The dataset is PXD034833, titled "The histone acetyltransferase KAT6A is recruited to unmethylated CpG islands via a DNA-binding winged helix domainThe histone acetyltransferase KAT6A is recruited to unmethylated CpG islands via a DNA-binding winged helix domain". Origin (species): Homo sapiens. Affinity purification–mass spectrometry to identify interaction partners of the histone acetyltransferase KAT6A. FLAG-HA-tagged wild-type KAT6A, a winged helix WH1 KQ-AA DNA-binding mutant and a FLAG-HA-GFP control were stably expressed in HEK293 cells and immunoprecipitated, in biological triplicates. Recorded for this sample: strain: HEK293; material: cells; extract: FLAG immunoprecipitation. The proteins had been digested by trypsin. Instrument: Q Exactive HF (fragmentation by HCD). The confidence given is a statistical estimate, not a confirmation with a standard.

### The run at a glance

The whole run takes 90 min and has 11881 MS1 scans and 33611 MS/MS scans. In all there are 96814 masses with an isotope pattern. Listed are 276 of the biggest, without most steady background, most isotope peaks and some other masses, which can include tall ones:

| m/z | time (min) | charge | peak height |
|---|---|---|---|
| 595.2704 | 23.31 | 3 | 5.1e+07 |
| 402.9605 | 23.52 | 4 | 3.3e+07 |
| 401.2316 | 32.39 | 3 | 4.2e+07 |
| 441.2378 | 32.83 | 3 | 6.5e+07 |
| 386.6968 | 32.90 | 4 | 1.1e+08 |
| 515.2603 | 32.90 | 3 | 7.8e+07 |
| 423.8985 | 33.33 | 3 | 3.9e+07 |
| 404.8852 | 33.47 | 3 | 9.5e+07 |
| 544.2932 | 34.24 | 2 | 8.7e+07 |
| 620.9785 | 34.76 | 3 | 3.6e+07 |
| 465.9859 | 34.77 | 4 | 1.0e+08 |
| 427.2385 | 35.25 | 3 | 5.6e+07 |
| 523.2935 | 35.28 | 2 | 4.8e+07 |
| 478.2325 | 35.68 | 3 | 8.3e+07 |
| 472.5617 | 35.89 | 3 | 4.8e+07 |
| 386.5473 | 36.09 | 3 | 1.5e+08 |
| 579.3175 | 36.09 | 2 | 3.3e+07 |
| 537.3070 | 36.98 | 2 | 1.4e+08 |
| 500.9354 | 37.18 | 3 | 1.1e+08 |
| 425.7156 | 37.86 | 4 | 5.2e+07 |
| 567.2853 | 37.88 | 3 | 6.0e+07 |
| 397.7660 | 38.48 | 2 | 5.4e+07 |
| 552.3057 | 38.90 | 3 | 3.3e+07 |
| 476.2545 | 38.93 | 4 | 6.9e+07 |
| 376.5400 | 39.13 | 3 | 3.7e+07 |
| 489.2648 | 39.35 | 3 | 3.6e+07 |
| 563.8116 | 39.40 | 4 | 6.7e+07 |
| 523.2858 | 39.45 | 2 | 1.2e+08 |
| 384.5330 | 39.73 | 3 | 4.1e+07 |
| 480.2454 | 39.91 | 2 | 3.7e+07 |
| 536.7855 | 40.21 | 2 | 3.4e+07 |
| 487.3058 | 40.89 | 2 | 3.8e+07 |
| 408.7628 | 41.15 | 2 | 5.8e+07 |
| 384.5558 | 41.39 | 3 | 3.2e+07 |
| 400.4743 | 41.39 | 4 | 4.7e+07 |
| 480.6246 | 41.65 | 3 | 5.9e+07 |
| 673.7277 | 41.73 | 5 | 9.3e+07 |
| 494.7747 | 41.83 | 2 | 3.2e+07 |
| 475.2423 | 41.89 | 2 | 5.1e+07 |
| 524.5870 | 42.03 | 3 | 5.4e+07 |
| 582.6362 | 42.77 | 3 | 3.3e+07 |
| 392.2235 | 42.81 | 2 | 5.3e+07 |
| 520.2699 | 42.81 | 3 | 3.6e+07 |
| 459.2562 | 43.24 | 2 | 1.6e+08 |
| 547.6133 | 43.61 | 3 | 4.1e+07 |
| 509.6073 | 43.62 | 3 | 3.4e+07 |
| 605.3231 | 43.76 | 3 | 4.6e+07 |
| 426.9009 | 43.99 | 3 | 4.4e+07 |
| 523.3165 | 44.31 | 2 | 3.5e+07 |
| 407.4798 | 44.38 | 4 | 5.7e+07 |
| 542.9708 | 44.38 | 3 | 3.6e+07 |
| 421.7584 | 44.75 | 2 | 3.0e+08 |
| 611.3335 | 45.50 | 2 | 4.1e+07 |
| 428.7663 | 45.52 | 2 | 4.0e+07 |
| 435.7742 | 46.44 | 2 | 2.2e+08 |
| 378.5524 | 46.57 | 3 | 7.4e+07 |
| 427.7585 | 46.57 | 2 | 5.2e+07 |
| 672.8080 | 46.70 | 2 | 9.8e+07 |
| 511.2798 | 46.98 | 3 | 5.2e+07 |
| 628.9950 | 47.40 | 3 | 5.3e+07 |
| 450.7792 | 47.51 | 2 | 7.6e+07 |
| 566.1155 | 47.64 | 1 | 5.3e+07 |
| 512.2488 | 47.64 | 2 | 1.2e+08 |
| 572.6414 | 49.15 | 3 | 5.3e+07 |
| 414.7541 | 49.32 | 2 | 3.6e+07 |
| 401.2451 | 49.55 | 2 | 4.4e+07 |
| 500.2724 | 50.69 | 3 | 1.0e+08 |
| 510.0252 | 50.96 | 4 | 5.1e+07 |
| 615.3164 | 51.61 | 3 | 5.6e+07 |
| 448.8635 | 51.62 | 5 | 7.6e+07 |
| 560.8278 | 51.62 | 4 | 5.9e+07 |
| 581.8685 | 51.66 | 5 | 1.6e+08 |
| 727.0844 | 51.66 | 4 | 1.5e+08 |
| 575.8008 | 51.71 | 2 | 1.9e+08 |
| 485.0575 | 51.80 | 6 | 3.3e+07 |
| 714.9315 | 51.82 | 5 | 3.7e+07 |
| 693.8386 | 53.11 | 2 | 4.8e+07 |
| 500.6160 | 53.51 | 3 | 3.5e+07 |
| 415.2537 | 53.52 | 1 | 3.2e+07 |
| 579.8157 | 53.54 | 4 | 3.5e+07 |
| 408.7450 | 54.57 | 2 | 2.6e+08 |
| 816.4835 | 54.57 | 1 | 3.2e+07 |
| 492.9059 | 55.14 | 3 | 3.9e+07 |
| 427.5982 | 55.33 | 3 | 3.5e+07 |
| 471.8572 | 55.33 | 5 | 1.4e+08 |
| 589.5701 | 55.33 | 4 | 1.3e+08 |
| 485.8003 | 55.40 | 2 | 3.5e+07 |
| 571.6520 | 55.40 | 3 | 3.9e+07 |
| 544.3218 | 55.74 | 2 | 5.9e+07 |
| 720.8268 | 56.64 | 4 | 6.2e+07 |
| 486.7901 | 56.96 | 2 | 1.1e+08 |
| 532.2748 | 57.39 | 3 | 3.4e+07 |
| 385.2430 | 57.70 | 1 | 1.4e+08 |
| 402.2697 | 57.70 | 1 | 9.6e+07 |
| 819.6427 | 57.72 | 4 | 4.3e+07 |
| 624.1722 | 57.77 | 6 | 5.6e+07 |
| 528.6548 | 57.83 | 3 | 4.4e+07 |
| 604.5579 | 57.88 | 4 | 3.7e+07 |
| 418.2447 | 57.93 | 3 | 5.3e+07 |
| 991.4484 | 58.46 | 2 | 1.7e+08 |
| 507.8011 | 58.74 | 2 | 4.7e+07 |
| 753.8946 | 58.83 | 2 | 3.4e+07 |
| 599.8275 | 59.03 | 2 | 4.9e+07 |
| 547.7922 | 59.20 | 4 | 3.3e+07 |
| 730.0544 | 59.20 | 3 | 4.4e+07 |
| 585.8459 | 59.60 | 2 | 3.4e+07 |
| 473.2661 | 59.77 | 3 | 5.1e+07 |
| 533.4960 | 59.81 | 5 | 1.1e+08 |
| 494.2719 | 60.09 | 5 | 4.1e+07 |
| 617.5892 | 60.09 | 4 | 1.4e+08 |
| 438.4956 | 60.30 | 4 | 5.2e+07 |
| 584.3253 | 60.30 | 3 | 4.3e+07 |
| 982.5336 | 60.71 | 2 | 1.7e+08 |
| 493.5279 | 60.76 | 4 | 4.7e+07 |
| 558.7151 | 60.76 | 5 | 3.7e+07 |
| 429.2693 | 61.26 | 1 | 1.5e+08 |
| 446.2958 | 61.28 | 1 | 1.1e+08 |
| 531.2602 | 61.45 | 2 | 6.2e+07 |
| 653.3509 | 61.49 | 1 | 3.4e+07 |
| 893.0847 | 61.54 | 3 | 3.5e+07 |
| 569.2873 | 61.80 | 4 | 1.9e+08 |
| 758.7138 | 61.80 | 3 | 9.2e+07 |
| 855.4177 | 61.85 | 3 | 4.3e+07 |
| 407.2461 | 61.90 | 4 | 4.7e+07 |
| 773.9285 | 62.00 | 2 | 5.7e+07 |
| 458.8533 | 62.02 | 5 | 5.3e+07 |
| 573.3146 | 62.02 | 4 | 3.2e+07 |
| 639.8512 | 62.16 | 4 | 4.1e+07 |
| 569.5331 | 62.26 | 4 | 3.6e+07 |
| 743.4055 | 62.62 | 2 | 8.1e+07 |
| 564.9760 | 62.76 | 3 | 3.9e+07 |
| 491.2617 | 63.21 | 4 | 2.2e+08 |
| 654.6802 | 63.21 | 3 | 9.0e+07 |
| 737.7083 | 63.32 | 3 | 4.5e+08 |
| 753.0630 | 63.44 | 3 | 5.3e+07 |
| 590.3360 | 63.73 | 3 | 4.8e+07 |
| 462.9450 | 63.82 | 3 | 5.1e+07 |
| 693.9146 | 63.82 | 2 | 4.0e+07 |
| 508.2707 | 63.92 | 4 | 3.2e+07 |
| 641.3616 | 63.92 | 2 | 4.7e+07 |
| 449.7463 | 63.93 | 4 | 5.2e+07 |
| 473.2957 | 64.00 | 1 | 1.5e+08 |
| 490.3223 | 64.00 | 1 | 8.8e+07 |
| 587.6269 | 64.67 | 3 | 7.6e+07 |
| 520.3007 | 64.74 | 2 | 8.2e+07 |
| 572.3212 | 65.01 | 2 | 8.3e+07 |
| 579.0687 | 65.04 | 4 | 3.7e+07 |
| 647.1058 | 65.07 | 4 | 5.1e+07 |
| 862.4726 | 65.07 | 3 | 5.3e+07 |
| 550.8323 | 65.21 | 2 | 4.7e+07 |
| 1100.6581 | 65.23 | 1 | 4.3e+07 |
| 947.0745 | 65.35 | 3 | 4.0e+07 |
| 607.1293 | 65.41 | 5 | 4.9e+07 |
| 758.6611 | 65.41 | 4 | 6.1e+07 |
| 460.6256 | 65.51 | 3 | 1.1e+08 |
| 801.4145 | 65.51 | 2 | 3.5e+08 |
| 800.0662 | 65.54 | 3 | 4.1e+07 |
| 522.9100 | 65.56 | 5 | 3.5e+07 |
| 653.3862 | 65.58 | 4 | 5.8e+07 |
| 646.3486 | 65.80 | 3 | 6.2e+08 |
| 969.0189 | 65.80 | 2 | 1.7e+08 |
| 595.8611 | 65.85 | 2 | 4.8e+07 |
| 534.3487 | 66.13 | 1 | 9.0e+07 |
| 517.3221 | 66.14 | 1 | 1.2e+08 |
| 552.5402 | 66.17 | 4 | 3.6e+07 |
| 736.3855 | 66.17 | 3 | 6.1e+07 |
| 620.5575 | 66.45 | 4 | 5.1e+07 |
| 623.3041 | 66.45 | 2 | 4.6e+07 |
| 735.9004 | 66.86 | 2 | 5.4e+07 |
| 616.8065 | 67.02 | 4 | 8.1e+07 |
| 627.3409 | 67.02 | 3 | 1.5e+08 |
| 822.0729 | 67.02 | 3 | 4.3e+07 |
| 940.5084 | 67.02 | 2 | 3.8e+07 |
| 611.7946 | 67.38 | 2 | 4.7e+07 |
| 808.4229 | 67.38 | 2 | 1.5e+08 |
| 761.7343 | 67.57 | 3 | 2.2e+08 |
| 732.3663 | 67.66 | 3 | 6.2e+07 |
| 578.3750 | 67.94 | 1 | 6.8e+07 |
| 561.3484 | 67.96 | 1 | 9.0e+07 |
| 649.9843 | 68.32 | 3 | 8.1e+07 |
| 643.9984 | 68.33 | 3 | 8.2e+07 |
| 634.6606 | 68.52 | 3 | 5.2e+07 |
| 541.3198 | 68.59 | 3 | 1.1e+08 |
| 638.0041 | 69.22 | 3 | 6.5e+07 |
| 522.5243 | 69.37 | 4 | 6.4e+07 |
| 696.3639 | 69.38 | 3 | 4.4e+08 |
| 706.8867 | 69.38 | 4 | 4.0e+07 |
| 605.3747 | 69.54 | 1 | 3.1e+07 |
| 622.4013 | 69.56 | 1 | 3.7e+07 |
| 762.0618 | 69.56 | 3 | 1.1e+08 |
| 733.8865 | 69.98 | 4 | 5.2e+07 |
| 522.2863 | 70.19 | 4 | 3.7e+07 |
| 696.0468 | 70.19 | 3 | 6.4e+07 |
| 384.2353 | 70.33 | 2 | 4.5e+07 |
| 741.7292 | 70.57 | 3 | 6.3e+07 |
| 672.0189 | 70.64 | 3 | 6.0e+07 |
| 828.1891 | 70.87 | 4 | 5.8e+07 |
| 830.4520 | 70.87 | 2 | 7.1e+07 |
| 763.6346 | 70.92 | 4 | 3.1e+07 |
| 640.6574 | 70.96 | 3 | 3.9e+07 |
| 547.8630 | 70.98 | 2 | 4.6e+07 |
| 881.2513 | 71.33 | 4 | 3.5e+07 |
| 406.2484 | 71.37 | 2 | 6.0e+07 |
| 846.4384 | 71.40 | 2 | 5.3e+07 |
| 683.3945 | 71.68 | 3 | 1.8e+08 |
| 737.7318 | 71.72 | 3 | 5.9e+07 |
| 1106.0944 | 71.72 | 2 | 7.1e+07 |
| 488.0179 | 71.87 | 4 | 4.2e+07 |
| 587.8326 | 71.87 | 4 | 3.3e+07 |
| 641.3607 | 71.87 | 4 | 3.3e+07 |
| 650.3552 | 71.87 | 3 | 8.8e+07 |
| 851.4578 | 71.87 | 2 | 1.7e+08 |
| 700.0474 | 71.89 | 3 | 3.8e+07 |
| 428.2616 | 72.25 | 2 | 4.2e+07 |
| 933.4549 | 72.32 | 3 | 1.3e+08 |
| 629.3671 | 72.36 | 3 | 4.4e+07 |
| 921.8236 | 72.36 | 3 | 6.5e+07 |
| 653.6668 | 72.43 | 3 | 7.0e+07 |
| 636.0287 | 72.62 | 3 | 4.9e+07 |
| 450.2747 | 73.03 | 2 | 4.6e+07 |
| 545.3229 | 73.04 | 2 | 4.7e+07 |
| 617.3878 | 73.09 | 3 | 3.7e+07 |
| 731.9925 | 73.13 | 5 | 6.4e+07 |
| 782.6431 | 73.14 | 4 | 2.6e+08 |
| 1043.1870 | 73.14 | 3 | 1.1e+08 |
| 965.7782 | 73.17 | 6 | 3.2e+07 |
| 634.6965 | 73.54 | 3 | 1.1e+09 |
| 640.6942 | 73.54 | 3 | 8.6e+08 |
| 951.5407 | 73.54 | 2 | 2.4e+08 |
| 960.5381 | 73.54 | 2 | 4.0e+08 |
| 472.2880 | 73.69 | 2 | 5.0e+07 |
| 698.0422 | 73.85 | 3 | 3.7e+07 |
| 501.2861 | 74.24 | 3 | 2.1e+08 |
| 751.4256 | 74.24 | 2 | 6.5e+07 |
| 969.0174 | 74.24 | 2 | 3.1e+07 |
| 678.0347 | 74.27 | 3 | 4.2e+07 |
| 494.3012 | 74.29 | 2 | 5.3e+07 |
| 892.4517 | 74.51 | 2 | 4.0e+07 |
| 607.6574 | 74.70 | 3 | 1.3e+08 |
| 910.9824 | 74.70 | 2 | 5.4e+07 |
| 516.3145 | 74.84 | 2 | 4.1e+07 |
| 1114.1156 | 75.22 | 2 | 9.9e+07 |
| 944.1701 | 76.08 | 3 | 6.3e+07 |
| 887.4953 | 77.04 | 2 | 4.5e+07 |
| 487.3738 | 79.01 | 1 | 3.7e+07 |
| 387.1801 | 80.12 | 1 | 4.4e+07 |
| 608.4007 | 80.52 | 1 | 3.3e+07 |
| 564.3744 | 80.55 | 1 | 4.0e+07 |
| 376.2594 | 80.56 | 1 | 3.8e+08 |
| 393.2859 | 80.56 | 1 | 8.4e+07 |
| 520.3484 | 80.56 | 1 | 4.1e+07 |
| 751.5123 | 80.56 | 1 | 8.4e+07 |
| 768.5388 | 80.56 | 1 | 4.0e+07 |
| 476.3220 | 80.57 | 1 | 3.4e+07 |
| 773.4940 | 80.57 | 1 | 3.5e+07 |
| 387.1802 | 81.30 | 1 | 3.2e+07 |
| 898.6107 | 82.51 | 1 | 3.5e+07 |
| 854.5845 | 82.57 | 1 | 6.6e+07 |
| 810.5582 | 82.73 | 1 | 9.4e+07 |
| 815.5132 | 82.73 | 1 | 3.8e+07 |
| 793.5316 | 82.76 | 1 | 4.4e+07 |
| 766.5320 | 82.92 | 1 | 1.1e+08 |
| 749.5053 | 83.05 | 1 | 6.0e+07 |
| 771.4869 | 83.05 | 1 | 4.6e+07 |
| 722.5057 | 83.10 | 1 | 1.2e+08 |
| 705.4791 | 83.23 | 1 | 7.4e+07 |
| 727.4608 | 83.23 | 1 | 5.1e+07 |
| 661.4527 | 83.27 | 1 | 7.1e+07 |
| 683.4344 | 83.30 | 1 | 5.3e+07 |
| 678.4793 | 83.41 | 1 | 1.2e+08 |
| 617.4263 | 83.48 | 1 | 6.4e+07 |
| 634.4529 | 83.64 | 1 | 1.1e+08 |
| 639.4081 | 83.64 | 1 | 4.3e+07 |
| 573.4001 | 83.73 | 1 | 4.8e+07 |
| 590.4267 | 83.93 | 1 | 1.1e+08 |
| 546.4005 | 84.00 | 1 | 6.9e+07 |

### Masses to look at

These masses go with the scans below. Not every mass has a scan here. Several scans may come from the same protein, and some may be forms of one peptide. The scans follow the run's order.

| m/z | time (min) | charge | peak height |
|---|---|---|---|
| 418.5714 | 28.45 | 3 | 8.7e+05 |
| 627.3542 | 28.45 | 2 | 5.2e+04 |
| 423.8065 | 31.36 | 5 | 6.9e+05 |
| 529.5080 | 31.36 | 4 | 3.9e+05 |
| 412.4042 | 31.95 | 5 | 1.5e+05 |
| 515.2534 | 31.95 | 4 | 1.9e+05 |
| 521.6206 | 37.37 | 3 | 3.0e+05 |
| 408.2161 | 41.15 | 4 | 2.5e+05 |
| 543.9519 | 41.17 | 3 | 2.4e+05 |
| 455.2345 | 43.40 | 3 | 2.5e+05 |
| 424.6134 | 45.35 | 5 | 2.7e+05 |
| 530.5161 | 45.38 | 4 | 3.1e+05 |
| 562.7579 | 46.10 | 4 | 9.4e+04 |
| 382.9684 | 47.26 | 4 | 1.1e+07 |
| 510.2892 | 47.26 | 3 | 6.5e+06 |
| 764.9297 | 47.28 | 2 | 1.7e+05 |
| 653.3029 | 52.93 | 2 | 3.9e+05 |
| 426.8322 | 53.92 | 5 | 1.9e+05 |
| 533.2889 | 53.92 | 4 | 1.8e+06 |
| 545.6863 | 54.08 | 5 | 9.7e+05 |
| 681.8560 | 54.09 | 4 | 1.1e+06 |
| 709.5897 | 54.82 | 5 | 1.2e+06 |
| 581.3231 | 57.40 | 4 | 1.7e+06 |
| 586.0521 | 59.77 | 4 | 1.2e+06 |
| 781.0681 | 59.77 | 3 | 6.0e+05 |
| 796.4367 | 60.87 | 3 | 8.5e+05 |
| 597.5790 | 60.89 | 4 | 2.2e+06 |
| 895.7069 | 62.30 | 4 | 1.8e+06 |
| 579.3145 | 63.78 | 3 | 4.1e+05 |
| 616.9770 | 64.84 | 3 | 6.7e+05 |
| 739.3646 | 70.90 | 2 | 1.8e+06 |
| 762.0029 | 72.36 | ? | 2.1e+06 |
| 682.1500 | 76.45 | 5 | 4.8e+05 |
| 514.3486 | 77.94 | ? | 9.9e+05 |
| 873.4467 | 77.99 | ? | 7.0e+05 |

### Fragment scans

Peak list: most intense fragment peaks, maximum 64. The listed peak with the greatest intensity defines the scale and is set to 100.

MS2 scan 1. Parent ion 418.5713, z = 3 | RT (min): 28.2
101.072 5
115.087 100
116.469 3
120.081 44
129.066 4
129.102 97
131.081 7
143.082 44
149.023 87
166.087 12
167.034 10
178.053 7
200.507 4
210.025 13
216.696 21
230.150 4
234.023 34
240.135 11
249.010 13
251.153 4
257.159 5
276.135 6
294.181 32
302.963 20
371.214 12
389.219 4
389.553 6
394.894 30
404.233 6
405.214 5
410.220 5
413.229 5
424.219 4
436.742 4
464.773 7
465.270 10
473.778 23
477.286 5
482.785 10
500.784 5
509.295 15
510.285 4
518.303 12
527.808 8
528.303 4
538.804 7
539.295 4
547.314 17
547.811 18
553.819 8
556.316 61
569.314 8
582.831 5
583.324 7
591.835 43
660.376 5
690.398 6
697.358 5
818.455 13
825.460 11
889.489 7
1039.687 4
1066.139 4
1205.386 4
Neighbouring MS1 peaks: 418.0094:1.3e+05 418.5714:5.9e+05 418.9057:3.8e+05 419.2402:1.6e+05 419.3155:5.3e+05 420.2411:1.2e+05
What each peak is: 101.072 = immonium Q; 115.087 = a2; 120.081 = immonium F; 129.066 = internal AG; 143.082 = b2; 166.087 = y1; 230.150 = internal TK; 257.159 = internal KQ; 276.135 = internal QF; 294.181 = y2; 371.214 = y9+++; 394.894 = y10+++; 405.214 = y3-NH3; 413.229 = y6++; 477.286 = y7++; 527.808 = y8++; 547.314 = y9-H2O++; 547.811 = y9-H2O++ M+1; 556.316 = y9++; 569.314 = y4; 582.831 = y10-H2O++; 583.324 = y10-NH3++; 591.835 = y10++; 697.358 = y5; 825.460 = y6
Candidate sequences:
* AAGTKKQFQKF (99%)
From: Small ribosomal subunit protein uS17 (RPS11, P62280)

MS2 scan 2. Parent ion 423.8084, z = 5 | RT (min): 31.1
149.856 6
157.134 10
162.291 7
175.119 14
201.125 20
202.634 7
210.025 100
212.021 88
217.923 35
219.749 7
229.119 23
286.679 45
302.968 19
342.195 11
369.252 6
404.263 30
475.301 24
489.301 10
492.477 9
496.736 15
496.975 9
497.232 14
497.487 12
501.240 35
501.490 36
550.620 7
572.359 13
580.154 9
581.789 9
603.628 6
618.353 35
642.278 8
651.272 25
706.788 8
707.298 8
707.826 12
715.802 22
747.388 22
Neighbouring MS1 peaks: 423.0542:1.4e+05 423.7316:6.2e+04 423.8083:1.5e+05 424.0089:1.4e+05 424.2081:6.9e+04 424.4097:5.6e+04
What each peak is: 175.119 = y1; 202.634 = y3++; 286.679 = y5++; 342.195 = y6-H2O++; 404.263 = y3; 475.301 = y4; 572.359 = y5; 707.826 = b11++
Candidate sequences:
* LC(cam)EERKPQEEDEPATKR (90%)
From: Transcription factor E2F7 (E2F7, Q96AV8)

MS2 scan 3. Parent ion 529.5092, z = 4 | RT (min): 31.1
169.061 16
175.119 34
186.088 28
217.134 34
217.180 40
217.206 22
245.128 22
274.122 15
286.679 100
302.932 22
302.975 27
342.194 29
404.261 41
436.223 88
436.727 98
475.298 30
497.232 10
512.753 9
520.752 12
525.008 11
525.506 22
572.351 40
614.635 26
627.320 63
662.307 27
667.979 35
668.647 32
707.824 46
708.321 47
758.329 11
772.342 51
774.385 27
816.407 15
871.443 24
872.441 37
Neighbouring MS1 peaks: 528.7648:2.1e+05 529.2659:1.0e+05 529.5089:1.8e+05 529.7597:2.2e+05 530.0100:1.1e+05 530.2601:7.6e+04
The same neutral mass as scan 2, at another charge and at about the same time. The peaks in common include that scan's b11++, y1, y3, y4, y5 and y5++.
What each peak is: 175.119 = y1; 274.122 = b2; 286.679 = y5++; 342.194 = y6-H2O++; 404.261 = y3; 475.298 = y4; 512.753 = b8-NH3++; 525.008 = parent-H2O++++; 572.351 = y5; 614.635 = y15+++; 667.979 = y16+++; 707.824 = b11++; 708.321 = b11++ M+1; 772.342 = b12++; 816.407 = b6
Candidate sequences:
* LC(cam)EERKPQEEDEPATKR (99%)
From: Transcription factor E2F7 (E2F7, Q96AV8)

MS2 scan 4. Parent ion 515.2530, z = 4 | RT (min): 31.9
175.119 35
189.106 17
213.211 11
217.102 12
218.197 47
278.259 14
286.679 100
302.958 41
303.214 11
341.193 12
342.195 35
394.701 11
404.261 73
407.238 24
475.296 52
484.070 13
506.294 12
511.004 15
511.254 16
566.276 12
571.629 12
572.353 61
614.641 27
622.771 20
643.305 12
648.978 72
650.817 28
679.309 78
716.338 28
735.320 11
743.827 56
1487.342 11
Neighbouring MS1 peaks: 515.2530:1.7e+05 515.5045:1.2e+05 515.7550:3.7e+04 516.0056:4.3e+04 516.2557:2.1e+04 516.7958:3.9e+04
Relative to scan 2, the neutral mass is about 57.02 Da lighter. Recurring here: that scan's y1, y3, y4, y5 and y5++. Shifted by that mass, divided by the ion's charge: scan 2's b11++ to 679.309.
What each peak is: 175.119 = y1; 189.106 = a2; 217.102 = b2; 286.679 = y5++; 303.214 = y2; 342.195 = y6-H2O++; 404.261 = y3; 475.296 = y4; 511.004 = parent-NH3++++; 511.254 = parent-NH3++++ M+1; 571.629 = y14+++; 572.353 = y5; 614.641 = y15+++; 648.978 = y16+++; 679.309 = b11++; 735.320 = b12-NH3++; 743.827 = b12++
Candidate sequences:
* LCEERKPQEEDEPATKR (99%)
From: Transcription factor E2F7 (E2F7, Q96AV8)

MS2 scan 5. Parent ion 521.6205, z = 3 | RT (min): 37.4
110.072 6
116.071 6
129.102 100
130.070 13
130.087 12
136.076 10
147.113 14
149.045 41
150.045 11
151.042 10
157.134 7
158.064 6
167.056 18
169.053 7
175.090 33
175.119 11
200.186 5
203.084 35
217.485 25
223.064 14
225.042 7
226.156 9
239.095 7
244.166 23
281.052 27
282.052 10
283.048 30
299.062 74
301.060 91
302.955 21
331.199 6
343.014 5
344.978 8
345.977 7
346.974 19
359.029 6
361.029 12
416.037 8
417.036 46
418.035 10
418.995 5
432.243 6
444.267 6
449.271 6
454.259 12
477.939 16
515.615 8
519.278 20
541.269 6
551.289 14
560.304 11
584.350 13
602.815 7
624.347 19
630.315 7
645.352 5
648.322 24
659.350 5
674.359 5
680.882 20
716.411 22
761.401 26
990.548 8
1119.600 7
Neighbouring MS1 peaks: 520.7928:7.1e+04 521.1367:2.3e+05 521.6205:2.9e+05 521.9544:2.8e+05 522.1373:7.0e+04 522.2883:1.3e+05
What each peak is: 129.102 = y1-H2O; 130.087 = y1-NH3; 147.113 = y1; 175.090 = a2; 203.084 = b2; 226.156 = y2-H2O; 244.166 = y2; 331.199 = y3; 432.243 = y4; 444.267 = b4; 449.271 = b8-H2O++; 454.259 = y12+++; 477.939 = y13+++; 515.615 = parent-H2O+++; 519.278 = y5; 551.289 = y10-H2O++; 560.304 = y10++; 624.347 = y11++; 630.315 = y6-H2O; 648.322 = y6; 674.359 = b6; 680.882 = y12++; 716.411 = y13++; 761.401 = y7; 990.548 = y9; 1119.600 = y10
Candidate sequences:
* MALKETKLESTSPK (99%)
From: Protein ENL (MLLT1, Q03111)

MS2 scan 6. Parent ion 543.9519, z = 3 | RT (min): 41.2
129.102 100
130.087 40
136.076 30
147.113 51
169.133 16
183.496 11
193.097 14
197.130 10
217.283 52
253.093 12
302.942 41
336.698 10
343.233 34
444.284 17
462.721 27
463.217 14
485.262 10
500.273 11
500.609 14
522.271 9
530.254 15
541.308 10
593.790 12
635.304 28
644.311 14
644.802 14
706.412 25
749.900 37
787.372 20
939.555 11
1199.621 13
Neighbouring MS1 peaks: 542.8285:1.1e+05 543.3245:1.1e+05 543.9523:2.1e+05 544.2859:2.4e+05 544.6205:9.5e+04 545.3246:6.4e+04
What each peak is: 129.102 = y1-H2O; 130.087 = y1-NH3; 136.076 = immonium Y; 147.113 = y1; 169.133 = internal PV-CO; 197.130 = internal PV; 253.093 = internal DH; 343.233 = y3; 444.284 = y4; 462.721 = b10++; 500.273 = y15+++; 500.609 = y15+++ M+1; 593.790 = b12++; 635.304 = b13-H2O++; 644.311 = b13++; 706.412 = y6; 749.900 = y15++; 787.372 = b9; 1199.621 = y11
Candidate sequences:
* MGGGKGAIDHYVTPVK (90%)
From: Large ribosomal subunit protein uL16m (MRPL16, Q9NX20)

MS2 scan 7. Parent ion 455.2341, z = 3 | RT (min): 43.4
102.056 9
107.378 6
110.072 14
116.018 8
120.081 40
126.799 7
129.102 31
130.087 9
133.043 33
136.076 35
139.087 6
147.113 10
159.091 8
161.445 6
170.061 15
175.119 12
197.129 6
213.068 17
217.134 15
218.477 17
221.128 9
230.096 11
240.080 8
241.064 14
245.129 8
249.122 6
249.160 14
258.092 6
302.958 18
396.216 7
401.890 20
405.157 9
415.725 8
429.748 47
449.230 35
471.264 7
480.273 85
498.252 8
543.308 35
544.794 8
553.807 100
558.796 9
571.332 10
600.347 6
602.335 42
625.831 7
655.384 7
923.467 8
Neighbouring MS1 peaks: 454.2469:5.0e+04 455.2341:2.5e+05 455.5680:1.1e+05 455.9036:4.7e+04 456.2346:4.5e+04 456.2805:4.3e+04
What each peak is: 120.081 = immonium F; 133.043 = a1; 175.119 = y1; 217.134 = internal PF-CO; 221.128 = internal FT-CO; 230.096 = a2; 240.080 = b2-H2O; 245.129 = internal PF; 249.122 = internal FT; 258.092 = b2; 401.890 = y11+++; 405.157 = b3; 429.748 = y8++; 449.230 = parent-H2O+++; 471.264 = y9-H2O++; 480.273 = y9++; 544.794 = y10-H2O++; 553.807 = y10++; 571.332 = y5-NH3; 602.335 = y11++
Candidate sequences:
* C(cam)PFTGNVSIRGR (90%)
From: Small ribosomal subunit protein uS17 (RPS11, P62280)

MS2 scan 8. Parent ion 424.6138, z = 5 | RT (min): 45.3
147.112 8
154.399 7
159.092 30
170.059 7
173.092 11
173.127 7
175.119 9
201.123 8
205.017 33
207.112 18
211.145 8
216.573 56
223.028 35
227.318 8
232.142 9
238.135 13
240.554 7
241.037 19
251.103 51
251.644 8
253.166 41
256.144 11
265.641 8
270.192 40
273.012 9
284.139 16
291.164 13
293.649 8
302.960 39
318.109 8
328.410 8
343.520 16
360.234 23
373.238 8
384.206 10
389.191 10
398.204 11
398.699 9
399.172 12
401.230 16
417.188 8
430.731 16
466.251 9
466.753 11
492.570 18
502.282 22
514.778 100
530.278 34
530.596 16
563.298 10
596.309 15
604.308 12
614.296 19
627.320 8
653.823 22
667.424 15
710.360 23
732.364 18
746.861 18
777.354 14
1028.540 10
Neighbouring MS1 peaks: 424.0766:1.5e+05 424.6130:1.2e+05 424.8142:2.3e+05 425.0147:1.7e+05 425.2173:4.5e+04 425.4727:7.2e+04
What each peak is: 159.092 = y4+++; 175.119 = y1; 201.123 = b3++; 232.142 = y2; 238.135 = y4++; 253.166 = b2-NH3; 256.144 = internal PW-CO; 265.641 = b4++; 270.192 = b2; 284.139 = internal PW; 293.649 = y5-H2O++; 343.520 = y9+++; 360.234 = y3; 373.238 = a3; 384.206 = b3-NH3; 398.204 = b6-H2O++; 398.699 = b6-NH3++; 401.230 = b3; 417.188 = internal RME; 430.731 = y7++; 466.251 = y8++; 466.753 = y8++ M+1; 502.282 = a4; 514.778 = y9++; 530.278 = b4; 530.596 = y13+++; 596.309 = y10++; 604.308 = y5; 627.320 = b5; 653.823 = y11++; 732.364 = y6; 746.861 = y12++; 1028.540 = y9
Candidate sequences:
* IRMEPWDYPAKQEDKGR (99%)
From: Small ribosomal subunit protein mS34 (MRPS34, P82930)

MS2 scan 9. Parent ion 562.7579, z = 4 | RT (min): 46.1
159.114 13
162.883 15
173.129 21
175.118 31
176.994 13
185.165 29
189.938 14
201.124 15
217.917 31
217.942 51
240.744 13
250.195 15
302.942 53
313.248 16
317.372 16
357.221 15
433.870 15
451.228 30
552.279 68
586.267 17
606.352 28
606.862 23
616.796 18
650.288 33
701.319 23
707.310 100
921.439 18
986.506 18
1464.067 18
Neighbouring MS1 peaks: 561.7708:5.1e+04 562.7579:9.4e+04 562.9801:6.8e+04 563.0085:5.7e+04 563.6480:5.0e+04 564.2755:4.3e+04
What each peak is: 175.118 = y1; 451.228 = y3; 552.279 = y4; 586.267 = b9++; 650.288 = b10++; 707.310 = b11++
Candidate sequences:
* DQEERERNNQNPWTFER (90%)
From: Large ribosomal subunit protein uL16m (MRPL16, Q9NX20)

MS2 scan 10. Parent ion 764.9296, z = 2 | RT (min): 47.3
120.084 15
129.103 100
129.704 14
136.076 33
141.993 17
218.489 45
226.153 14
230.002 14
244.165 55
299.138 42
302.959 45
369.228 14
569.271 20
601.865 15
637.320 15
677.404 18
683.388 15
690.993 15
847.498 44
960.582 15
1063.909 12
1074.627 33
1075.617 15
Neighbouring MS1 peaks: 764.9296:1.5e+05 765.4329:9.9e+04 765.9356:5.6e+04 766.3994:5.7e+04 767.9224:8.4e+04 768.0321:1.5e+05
What each peak is: 120.084 = immonium F; 129.103 = y1-H2O; 136.076 = immonium Y; 226.153 = y2-H2O; 244.165 = y2; 299.138 = a2; 569.271 = b4; 601.865 = y11++; 677.404 = y6; 683.388 = y12++; 847.498 = y8; 960.582 = y9; 1074.627 = y10
Candidate sequences:
* YYKNIGLGFKTPK (99%)
From: Small ribosomal subunit protein uS17 (RPS11, P62280)

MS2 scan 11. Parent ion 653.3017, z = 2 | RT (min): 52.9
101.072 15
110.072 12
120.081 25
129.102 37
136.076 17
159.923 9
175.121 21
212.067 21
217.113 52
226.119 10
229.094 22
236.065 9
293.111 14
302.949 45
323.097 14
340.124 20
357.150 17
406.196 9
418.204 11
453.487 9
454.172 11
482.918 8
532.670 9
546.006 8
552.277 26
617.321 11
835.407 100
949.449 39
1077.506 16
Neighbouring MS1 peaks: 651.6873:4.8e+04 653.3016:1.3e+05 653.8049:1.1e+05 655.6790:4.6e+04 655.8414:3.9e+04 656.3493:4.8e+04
What each peak is: 101.072 = immonium Q; 120.081 = immonium F; 175.121 = y1; 212.067 = b2-NH3; 229.094 = b2; 340.124 = b3-NH3; 357.150 = b3; 418.204 = y6++; 454.172 = b4-NH3; 552.277 = y4; 835.407 = y6; 949.449 = y7; 1077.506 = y8
Candidate sequences:
* NNQNPWTFER (99%)
From: Large ribosomal subunit protein uL16m (MRPL16, Q9NX20)

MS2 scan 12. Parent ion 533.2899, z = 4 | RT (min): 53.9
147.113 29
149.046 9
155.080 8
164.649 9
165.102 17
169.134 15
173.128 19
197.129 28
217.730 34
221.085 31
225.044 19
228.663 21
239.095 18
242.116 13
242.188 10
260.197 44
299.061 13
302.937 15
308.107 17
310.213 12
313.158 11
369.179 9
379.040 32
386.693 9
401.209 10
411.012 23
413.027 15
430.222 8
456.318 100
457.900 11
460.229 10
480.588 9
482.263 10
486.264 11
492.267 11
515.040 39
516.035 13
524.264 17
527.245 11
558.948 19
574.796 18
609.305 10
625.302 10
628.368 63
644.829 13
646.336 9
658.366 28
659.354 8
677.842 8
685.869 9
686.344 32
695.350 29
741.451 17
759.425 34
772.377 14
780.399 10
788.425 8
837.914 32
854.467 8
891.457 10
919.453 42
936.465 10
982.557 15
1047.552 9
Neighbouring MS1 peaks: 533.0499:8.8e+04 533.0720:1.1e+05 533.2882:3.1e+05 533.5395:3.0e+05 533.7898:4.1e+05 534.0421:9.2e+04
What each peak is: 147.113 = y1; 155.080 = internal PG; 169.134 = internal PV-CO; 197.129 = internal PV; 228.663 = y4++; 242.116 = internal PGS; 242.188 = y2-H2O; 260.197 = y2; 310.213 = internal PVL; 313.158 = b5++; 369.179 = internal GDPV; 386.693 = b6++; 456.318 = y4; 460.229 = b7++; 524.264 = b4; 527.245 = internal PGSLGD; 558.948 = b15+++; 574.796 = b9++; 625.302 = b5; 628.368 = y6; 686.344 = b12-H2O++; 695.350 = b12++; 741.451 = y7; 772.377 = b6; 780.399 = b14++; 837.914 = b15++; 919.453 = b7; 982.557 = y10; 1047.552 = b8
Candidate sequences:
* THRETFFKTPGSLGDPVLK (99%)
From: Transcription factor E2F7 (E2F7, Q96AV8)

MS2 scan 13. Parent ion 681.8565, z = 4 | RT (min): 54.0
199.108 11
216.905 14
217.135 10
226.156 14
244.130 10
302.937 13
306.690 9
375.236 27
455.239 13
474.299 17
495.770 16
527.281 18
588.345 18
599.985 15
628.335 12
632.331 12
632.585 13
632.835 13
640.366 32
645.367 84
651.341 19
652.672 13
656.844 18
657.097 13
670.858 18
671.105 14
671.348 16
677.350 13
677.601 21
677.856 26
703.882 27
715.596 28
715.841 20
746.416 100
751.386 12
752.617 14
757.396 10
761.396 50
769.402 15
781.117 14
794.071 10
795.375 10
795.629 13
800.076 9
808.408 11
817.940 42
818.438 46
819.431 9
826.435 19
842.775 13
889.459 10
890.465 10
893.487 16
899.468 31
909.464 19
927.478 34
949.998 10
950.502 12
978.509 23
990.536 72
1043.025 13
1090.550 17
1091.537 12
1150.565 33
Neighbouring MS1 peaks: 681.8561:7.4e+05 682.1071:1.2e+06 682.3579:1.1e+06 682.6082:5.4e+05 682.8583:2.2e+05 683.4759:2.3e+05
What each peak is: 199.108 = b2; 226.156 = internal PK; 244.130 = internal DK; 375.236 = y3; 455.239 = b9-H2O++; 474.299 = y4; 495.770 = y9++; 527.281 = b5; 588.345 = y5; 599.985 = y15+++; 628.335 = y6-NH3; 632.331 = y22++++; 632.585 = y22++++ M+1; 632.835 = y22++++ M+2; 640.366 = b6; 645.367 = y6; 652.672 = y17+++; 677.350 = parent-H2O++++; 677.601 = parent-NH3++++; 677.856 = parent-NH3++++ M+1; 703.882 = y12++; 746.416 = y7; 751.386 = b7-H2O; 761.396 = y13++; 769.402 = b7; 800.076 = y21+++; 808.408 = b8-H2O; 817.940 = y14++; 818.438 = y14++ M+1; 826.435 = b8; 842.775 = y22+++; 890.465 = y15-H2O++; 893.487 = y8; 899.468 = y15++; 909.464 = b9-H2O; 927.478 = b9; 949.998 = y16++; 950.502 = y16++ M+1; 978.509 = y17++; 990.536 = y9; 1043.025 = y18++; 1090.550 = b10; 1150.565 = y10
Candidate sequences:
* TPKEAIEGTYIDKKC(cam)PFTGNVSIR (99%)
From: Small ribosomal subunit protein uS17 (RPS11, P62280)

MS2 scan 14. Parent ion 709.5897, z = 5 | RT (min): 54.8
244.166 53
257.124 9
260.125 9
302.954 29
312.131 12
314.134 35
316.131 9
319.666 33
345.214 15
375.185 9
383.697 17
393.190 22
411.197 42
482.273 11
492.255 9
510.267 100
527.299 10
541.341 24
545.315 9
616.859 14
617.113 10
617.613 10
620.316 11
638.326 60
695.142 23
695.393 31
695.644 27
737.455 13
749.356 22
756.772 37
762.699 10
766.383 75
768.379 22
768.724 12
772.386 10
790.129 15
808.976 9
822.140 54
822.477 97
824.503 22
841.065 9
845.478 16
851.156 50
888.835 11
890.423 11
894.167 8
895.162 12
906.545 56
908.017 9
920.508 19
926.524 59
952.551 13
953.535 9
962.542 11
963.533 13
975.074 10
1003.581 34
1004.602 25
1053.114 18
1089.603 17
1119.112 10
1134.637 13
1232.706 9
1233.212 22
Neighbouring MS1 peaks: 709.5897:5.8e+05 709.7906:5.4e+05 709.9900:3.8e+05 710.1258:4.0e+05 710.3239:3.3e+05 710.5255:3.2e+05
What each peak is: 244.166 = y2; 257.124 = internal QQ; 312.131 = b3; 314.134 = internal PES; 319.666 = b6++; 345.214 = y3; 375.185 = b7-NH3++; 383.697 = b7++; 393.190 = b4-H2O; 411.197 = b4; 482.273 = a5; 492.255 = b5-H2O; 510.267 = b5; 541.341 = y5; 545.315 = y10++; 620.316 = b6-H2O; 638.326 = b6; 737.455 = y7; 749.356 = b7-NH3; 756.772 = y21+++; 766.383 = b7; 822.140 = y23+++; 822.477 = y23+++ M+1; 824.503 = y8; 851.156 = y24+++; 894.167 = y25+++; 906.545 = y17++; 926.524 = y26+++; 952.551 = y9; 975.074 = y18++; 1003.581 = y19++; 1053.114 = y20++; 1089.603 = y10; 1134.637 = y21++; 1232.706 = y23++; 1233.212 = y23++ M+1
Candidate sequences:
* SHSVVQQPESPVYVGHPVSVVKLHQSPVPVTPK selected as M+1 (99%)
From: Transcription factor E2F7 (E2F7, Q96AV8)

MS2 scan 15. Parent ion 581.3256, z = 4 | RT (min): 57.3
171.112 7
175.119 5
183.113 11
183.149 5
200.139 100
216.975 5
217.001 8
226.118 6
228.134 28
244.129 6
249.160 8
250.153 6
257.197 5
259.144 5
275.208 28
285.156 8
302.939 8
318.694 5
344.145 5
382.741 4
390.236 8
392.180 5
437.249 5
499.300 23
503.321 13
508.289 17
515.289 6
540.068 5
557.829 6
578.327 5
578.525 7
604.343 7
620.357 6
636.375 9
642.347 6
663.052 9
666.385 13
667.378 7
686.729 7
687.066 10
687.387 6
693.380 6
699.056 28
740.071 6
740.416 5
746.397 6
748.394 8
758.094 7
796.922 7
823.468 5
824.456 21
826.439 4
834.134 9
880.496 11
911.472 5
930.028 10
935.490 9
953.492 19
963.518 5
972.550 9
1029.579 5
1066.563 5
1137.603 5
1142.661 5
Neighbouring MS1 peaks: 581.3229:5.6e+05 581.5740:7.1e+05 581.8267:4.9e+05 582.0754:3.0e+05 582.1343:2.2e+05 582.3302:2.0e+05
What each peak is: 171.112 = internal IG; 200.139 = a2; 228.134 = b2; 244.129 = internal DK; 257.197 = y2-H2O; 275.208 = y2; 285.156 = b3; 390.236 = y3; 392.180 = internal YID; 437.249 = b5-H2O; 503.321 = y4; 642.347 = y17+++; 666.385 = y5; 699.056 = y19+++; 746.397 = y13++; 796.922 = y14++; 824.456 = y7; 935.490 = y8-H2O; 953.492 = y8; 1066.563 = y9; 1137.603 = y10
Candidate sequences:
* NIGLGFKTPKEAIEGTYIDKK (99%)
From: Small ribosomal subunit protein uS17 (RPS11, P62280)

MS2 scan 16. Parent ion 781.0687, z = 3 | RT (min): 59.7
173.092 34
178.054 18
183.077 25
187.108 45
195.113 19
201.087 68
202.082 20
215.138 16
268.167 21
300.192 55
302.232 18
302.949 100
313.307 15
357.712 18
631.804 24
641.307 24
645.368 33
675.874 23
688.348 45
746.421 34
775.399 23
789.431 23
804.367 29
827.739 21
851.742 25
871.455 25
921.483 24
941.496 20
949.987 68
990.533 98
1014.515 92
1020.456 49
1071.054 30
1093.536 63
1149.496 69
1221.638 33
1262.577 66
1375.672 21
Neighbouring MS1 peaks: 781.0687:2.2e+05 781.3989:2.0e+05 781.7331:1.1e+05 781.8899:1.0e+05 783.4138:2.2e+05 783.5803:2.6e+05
Against scan 13, the neutral mass is about 383.21 Da lighter. The peaks in common include that scan's y6, y7 and y9.
What each peak is: 173.092 = a2; 183.077 = b2-H2O; 187.108 = internal VS; 201.087 = b2; 300.192 = internal VSI; 645.368 = y6; 746.421 = y7; 775.399 = parent-NH3+++; 789.431 = y14++; 921.483 = y16++; 941.496 = y17-NH3++; 949.987 = y17++; 990.533 = y9; 1014.515 = y18++; 1071.054 = y19++; 1093.536 = y10; 1221.638 = y11
Candidate sequences:
* EAIEGTYIDKKCPFTGNVSIR (99%)
From: Small ribosomal subunit protein uS17 (RPS11, P62280)

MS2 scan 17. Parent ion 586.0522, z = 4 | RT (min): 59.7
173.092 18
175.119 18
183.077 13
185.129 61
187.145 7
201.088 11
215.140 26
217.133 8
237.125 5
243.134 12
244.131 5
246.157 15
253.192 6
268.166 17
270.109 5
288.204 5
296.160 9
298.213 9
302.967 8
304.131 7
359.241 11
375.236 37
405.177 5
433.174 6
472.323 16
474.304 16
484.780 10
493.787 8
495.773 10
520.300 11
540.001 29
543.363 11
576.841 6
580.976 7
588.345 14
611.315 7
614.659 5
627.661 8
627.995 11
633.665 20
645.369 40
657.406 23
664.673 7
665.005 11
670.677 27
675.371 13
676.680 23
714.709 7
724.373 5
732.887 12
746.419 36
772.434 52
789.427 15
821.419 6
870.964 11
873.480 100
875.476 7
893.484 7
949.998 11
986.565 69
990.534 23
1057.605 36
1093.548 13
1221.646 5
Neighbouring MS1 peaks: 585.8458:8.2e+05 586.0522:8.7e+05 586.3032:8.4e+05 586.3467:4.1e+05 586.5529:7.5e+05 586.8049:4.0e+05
Same neutral mass as scan 16, at another charge and at about the same time. Shared peaks include that scan's b2, y6, y7, y9, y10, y11, y14++ and y17++.
What each peak is: 173.092 = a2; 175.119 = y1; 183.077 = b2-H2O; 201.088 = b2; 288.204 = y2; 296.160 = b3-H2O; 375.236 = y3; 474.304 = y4; 495.773 = y9++; 580.976 = y15+++; 588.345 = y5; 614.659 = y16+++; 633.665 = y17+++; 645.369 = y6; 675.371 = y12++; 676.680 = y18+++; 724.373 = y13-NH3++; 732.887 = y13++; 746.419 = y7; 789.427 = y14++; 870.964 = y15++; 875.476 = y8-H2O; 893.484 = y8; 949.998 = y17++; 990.534 = y9; 1093.548 = y10; 1221.646 = y11
Candidate sequences:
* EAIEGTYIDKKCPFTGNVSIR (99%)
From: Small ribosomal subunit protein uS17 (RPS11, P62280)

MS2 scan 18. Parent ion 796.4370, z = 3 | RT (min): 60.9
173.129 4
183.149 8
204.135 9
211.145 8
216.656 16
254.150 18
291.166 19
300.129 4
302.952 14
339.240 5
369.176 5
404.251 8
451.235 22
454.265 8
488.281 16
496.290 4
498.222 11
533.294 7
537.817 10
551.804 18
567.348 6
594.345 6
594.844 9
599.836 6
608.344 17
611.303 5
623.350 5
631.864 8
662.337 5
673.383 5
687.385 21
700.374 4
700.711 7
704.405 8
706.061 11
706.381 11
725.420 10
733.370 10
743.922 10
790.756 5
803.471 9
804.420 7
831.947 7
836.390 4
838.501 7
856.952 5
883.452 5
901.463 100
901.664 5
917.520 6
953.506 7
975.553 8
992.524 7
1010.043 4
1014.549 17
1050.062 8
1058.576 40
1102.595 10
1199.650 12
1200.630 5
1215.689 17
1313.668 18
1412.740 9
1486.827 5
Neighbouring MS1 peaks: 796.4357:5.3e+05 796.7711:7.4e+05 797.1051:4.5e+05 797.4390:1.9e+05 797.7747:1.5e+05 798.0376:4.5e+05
What each peak is: 183.149 = internal IP-CO; 204.135 = y2; 211.145 = internal IP; 254.150 = b3-H2O; 291.166 = y3; 300.129 = internal NGQ; 339.240 = internal PLK; 369.176 = internal PAAE; 404.251 = y4; 451.235 = y9++; 454.265 = internal PLKD; 488.281 = b9++; 498.222 = internal PAAEE; 533.294 = y5; 537.817 = b10++; 567.348 = internal PLKDI; 594.844 = b11++; 611.303 = internal PAAEEI; 623.350 = b12++; 662.337 = y6; 687.385 = b13++; 704.405 = internal PLKDIH; 725.420 = b7; 733.370 = y7; 743.922 = b14++; 790.756 = parent-NH3+++; 804.420 = y8; 831.947 = y16++; 838.501 = b8; 883.452 = y9-H2O; 901.463 = y9; 953.506 = y18++; 975.553 = b9; 992.524 = b19++; 1010.043 = y19++; 1014.549 = y10; 1050.062 = y20-NH3++; 1058.576 = y20++; 1313.668 = y13; 1412.740 = y14; 1486.827 = b14
Candidate sequences:
* ASIPLKDIHVNGQLPAAEEISGK (99%)
From: Transcription factor E2F7 (E2F7, Q96AV8)

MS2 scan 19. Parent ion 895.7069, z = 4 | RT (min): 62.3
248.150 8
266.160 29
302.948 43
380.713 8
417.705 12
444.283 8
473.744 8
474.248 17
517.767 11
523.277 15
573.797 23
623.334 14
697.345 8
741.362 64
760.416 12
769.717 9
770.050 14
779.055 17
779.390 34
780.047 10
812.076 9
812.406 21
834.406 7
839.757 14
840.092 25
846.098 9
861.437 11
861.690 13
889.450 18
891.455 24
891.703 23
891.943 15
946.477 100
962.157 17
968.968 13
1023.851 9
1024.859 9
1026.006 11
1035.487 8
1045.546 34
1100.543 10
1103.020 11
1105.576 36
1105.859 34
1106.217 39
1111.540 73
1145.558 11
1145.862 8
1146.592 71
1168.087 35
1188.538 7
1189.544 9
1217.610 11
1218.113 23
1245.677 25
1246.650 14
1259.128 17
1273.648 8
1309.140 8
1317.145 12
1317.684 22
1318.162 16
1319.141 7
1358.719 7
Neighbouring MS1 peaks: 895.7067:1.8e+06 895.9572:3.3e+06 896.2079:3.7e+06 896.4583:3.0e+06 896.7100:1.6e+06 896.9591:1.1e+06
What each peak is: 248.150 = b2-H2O; 266.160 = b2; 380.713 = y6++; 417.705 = b7++; 444.283 = y4; 473.744 = y8++; 474.248 = b8++; 517.767 = b9++; 523.277 = y9++; 573.797 = y10++; 623.334 = y11++; 697.345 = b6; 741.362 = b19+++; 760.416 = y6; 779.055 = b20+++; 779.390 = b20+++ M+1; 812.076 = b21+++; 812.406 = b21+++ M+1; 834.406 = b7; 861.437 = y30++++; 861.690 = y30++++ M+1; 889.450 = y7; 891.455 = parent-NH3++++; 891.703 = parent-NH3++++ M+1; 946.477 = y8; 968.968 = b16++; 1023.851 = y27+++; 1045.546 = y9; 1103.020 = b19-NH3++; 1111.540 = b19++; 1146.592 = y10; 1168.087 = b20++; 1217.610 = b21++; 1218.113 = b21++ M+1; 1245.677 = y11; 1259.128 = b22-H2O++; 1273.648 = y22++; 1309.140 = b23-NH3++; 1317.145 = y23++; 1317.684 = b23++
Candidate sequences:
* HKNMSVHLSPC(cam)FRDVQIGDIVTVGEC(cam)RPLSK (99%)
From: Small ribosomal subunit protein uS17 (RPS11, P62280)

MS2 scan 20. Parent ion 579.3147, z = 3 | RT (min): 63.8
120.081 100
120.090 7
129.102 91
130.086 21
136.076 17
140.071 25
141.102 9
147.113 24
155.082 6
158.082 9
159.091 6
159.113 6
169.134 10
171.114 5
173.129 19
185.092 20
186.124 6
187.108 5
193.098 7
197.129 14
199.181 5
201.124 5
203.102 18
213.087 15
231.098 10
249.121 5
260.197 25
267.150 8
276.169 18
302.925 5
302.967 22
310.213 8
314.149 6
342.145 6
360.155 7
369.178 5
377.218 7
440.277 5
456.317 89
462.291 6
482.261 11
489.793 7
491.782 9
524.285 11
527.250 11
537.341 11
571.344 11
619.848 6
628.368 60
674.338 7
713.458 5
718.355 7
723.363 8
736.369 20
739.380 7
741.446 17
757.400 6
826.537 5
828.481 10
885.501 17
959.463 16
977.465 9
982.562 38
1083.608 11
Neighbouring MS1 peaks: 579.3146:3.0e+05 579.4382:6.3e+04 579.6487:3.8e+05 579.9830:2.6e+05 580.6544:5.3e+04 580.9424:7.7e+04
Relative to scan 12, this peptide measures about 394.21 Da lighter. Recurring here: that scan's y1, y2, y4, y6, y7 and y10. Moved by the same mass: scan 12's b5 to 231.098 (b2 here).
What each peak is: 120.081 = immonium F; 129.102 = y1-H2O; 130.086 = y1-NH3; 147.113 = y1; 155.082 = internal PG; 169.134 = internal PV-CO; 171.114 = internal LG; 173.129 = internal SL-CO; 197.129 = internal PV; 201.124 = internal SL; 203.102 = a2; 213.087 = b2-H2O; 231.098 = b2; 260.197 = y2; 276.169 = internal FK; 310.213 = internal PVL; 360.155 = b3-H2O; 369.178 = b6-NH3++; 377.218 = internal FKT; 456.317 = y4; 491.782 = y10++; 524.285 = internal TFFK; 571.344 = y5; 628.368 = y6; 736.369 = b6-H2O; 741.446 = y7; 828.481 = y8; 885.501 = y9; 977.465 = b9-H2O; 982.562 = y10; 1083.608 = y11
Candidate sequences:
* ETFFKTPGSLGDPVLK (99%)
From: Transcription factor E2F7 (E2F7, Q96AV8)

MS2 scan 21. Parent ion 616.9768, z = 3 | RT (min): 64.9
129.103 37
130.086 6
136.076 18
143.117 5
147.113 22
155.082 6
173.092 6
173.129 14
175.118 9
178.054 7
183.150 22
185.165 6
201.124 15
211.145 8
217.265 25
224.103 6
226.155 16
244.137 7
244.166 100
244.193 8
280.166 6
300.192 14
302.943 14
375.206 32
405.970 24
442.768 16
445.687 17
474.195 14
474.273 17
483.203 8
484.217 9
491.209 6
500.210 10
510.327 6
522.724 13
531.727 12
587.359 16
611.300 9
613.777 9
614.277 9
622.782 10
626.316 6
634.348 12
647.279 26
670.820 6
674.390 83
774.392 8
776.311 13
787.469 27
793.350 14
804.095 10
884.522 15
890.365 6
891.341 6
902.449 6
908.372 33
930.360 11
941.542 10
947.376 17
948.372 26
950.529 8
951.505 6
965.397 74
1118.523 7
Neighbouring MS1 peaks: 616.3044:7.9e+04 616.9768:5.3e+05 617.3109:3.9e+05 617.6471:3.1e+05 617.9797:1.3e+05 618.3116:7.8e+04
What each peak is: 129.103 = y1-H2O; 130.086 = y1-NH3; 136.076 = immonium Y; 147.113 = y1; 155.082 = internal GP; 173.129 = internal LS-CO; 183.150 = internal PL-CO; 201.124 = internal LS; 211.145 = internal PL; 226.155 = y2-H2O; 244.166 = y2; 300.192 = internal SLV; 375.206 = y3; 442.768 = y8++; 445.687 = b7-H2O++; 474.195 = b8-H2O++; 474.273 = y4; 483.203 = b8++; 484.217 = b4-NH3; 510.327 = internal PLSLV; 522.724 = b9-H2O++; 531.727 = b9++; 587.359 = y5; 611.300 = parent-NH3+++; 622.782 = b11-H2O++; 647.279 = b5-NH3; 674.390 = y6; 776.311 = b6-NH3; 787.469 = y7; 793.350 = b6; 884.522 = y8; 890.365 = b7-H2O; 891.341 = b7-NH3; 908.372 = b7; 941.542 = y9; 947.376 = b8-H2O; 948.372 = b8-NH3; 965.397 = b8
Candidate sequences:
* QSREYEDGPLSLVMPK (99%)
From: Transcription factor E2F7 (E2F7, Q96AV8)

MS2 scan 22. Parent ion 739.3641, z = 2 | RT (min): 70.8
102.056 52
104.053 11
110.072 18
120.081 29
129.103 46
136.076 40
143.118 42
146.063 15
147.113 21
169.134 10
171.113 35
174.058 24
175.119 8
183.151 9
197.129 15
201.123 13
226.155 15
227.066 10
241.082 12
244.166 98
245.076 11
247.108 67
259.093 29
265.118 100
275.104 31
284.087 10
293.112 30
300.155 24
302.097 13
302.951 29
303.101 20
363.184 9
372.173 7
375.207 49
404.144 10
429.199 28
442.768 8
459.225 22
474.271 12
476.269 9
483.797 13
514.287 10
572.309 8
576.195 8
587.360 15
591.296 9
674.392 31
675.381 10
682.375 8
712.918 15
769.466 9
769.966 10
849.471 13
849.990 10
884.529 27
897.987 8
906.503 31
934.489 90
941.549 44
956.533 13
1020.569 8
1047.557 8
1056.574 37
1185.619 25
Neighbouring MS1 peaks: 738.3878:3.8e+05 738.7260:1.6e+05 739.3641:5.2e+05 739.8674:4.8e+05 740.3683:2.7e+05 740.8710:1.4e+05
Relative to scan 21, this peptide measures about 371.19 Da lighter. The peaks in common include that scan's y2, y3, y4, y5, y6, y8, y8++ and y9.
What each peak is: 102.056 = a1; 104.053 = immonium M; 129.103 = y1-H2O; 136.076 = immonium Y; 147.113 = y1; 201.123 = internal LS; 226.155 = y2-H2O; 227.066 = internal ED-H2O; 244.166 = y2; 245.076 = internal ED; 265.118 = a2; 275.104 = b2-H2O; 284.087 = internal EDG-H2O; 293.112 = b2; 302.097 = internal EDG; 375.207 = y3; 404.144 = b3-H2O; 442.768 = y8++; 474.271 = y4; 576.195 = b5-H2O; 587.360 = y5; 674.392 = y6; 769.466 = y7-H2O; 884.529 = y8; 941.549 = y9; 1056.574 = y10; 1185.619 = y11
Candidate sequences:
* EYEDGPLSLVMPK (99%)
From: Transcription factor E2F7 (E2F7, Q96AV8)
Further peaks fit a co-eluting peptide: GLEEIPVFDISEK, charge 2, m/z 738.39; its peaks: 171.113 = b2; 300.155 = b3; 429.199 = b4; 476.269 = y4; 591.296 = y5; 934.489 = y8

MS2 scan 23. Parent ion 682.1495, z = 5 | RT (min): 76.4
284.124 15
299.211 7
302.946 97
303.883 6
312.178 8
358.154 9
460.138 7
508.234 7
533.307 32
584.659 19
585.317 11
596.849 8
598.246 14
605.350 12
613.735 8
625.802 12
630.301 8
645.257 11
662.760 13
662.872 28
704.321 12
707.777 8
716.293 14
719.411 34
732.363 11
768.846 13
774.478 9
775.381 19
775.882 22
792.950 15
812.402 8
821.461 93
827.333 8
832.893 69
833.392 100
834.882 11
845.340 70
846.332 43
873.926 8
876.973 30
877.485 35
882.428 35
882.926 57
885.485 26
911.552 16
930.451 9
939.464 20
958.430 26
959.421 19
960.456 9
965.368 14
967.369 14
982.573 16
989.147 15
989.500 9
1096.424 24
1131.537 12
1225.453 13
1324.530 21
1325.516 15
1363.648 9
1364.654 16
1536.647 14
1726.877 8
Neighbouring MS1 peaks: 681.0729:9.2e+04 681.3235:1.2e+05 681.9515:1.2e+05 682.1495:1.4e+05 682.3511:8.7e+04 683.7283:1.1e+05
What each peak is: 533.307 = y5; 596.849 = y11-NH3++; 605.350 = y11++; 662.872 = y12++; 704.321 = b12++; 719.411 = y13++; 768.846 = b13++; 774.478 = y7; 792.950 = y14++; 821.461 = y15++; 876.973 = y16-NH3++; 885.485 = y16++; 911.552 = y8; 982.573 = y9; 1131.537 = b10
Candidate sequences:
* LVVEMGGRC(cam)EFEEVQGFLDQVAHKLPFAAK selected as M+2 (90%)
From: Large ribosomal subunit protein uL16m (MRPL16, Q9NX20)

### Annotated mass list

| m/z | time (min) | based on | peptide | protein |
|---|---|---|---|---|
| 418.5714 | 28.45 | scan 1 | AAGTKKQFQKF | RPS11 |
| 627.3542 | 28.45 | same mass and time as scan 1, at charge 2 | AAGTKKQFQKF | RPS11 |
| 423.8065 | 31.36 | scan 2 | LC(cam)EERKPQEEDEPATKR | E2F7 |
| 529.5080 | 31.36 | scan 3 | LC(cam)EERKPQEEDEPATKR | E2F7 |
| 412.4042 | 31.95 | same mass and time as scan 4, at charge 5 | LCEERKPQEEDEPATKR | E2F7 |
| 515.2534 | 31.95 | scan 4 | LCEERKPQEEDEPATKR | E2F7 |
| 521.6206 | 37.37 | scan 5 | MALKETKLESTSPK | MLLT1 |
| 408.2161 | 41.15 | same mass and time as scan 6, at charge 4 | MGGGKGAIDHYVTPVK | MRPL16 |
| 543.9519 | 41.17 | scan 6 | MGGGKGAIDHYVTPVK | MRPL16 |
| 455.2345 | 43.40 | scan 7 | C(cam)PFTGNVSIRGR | RPS11 |
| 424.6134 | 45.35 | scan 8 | IRMEPWDYPAKQEDKGR | MRPS34 |
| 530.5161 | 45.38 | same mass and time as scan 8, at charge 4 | IRMEPWDYPAKQEDKGR | MRPS34 |
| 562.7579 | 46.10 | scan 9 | DQEERERNNQNPWTFER | MRPL16 |
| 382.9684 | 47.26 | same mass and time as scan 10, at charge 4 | YYKNIGLGFKTPK | RPS11 |
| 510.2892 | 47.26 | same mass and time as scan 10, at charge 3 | YYKNIGLGFKTPK | RPS11 |
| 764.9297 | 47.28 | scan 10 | YYKNIGLGFKTPK | RPS11 |
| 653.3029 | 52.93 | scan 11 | NNQNPWTFER | MRPL16 |
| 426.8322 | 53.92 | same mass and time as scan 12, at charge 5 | THRETFFKTPGSLGDPVLK | E2F7 |
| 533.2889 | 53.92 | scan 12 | THRETFFKTPGSLGDPVLK | E2F7 |
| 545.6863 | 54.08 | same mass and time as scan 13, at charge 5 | TPKEAIEGTYIDKKC(cam)PFTGNVSIR | RPS11 |
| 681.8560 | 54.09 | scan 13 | TPKEAIEGTYIDKKC(cam)PFTGNVSIR | RPS11 |
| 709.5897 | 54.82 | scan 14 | SHSVVQQPESPVYVGHPVSVVKLHQSPVPVTPK selected as M+1 | E2F7 |
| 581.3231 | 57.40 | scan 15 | NIGLGFKTPKEAIEGTYIDKK | RPS11 |
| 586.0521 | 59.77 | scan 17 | EAIEGTYIDKKCPFTGNVSIR | RPS11 |
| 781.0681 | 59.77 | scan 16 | EAIEGTYIDKKCPFTGNVSIR | RPS11 |
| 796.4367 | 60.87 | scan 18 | ASIPLKDIHVNGQLPAAEEISGK | E2F7 |
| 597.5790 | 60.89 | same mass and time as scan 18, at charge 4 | ASIPLKDIHVNGQLPAAEEISGK | E2F7 |
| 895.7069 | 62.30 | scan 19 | HKNMSVHLSPC(cam)FRDVQIGDIVTVGEC(cam)RPLSK | RPS11 |
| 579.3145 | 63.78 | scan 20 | ETFFKTPGSLGDPVLK | E2F7 |
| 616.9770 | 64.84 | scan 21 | QSREYEDGPLSLVMPK | E2F7 |
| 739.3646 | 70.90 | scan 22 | EYEDGPLSLVMPK | E2F7 |
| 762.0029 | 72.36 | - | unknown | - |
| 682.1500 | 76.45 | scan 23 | LVVEMGGRC(cam)EFEEVQGFLDQVAHKLPFAAK selected as M+2 | MRPL16 |
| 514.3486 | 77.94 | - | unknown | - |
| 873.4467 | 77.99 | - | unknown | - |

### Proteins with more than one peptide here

- Scans 1, 7, 10, 13, 15, 16, 17 and 19: 7 peptides of Small ribosomal subunit protein uS17 (RPS11, P62280). These scans cover residues 36-71, 106-136 and 148-158 of its 158 residues.
- Scans 2, 3, 4, 12, 14, 18, 20, 21 and 22: 7 peptides of Transcription factor E2F7 (E2F7, Q96AV8). These scans cover residues 596-628, 646-668, 831-863 and 868-886 of its 911 residues.
- Scans 6, 9, 11 and 23: 4 peptides of Large ribosomal subunit protein uL16m (MRPL16, Q9NX20). These scans cover residues 140-155, 159-188 and 201-217 of its 251 residues.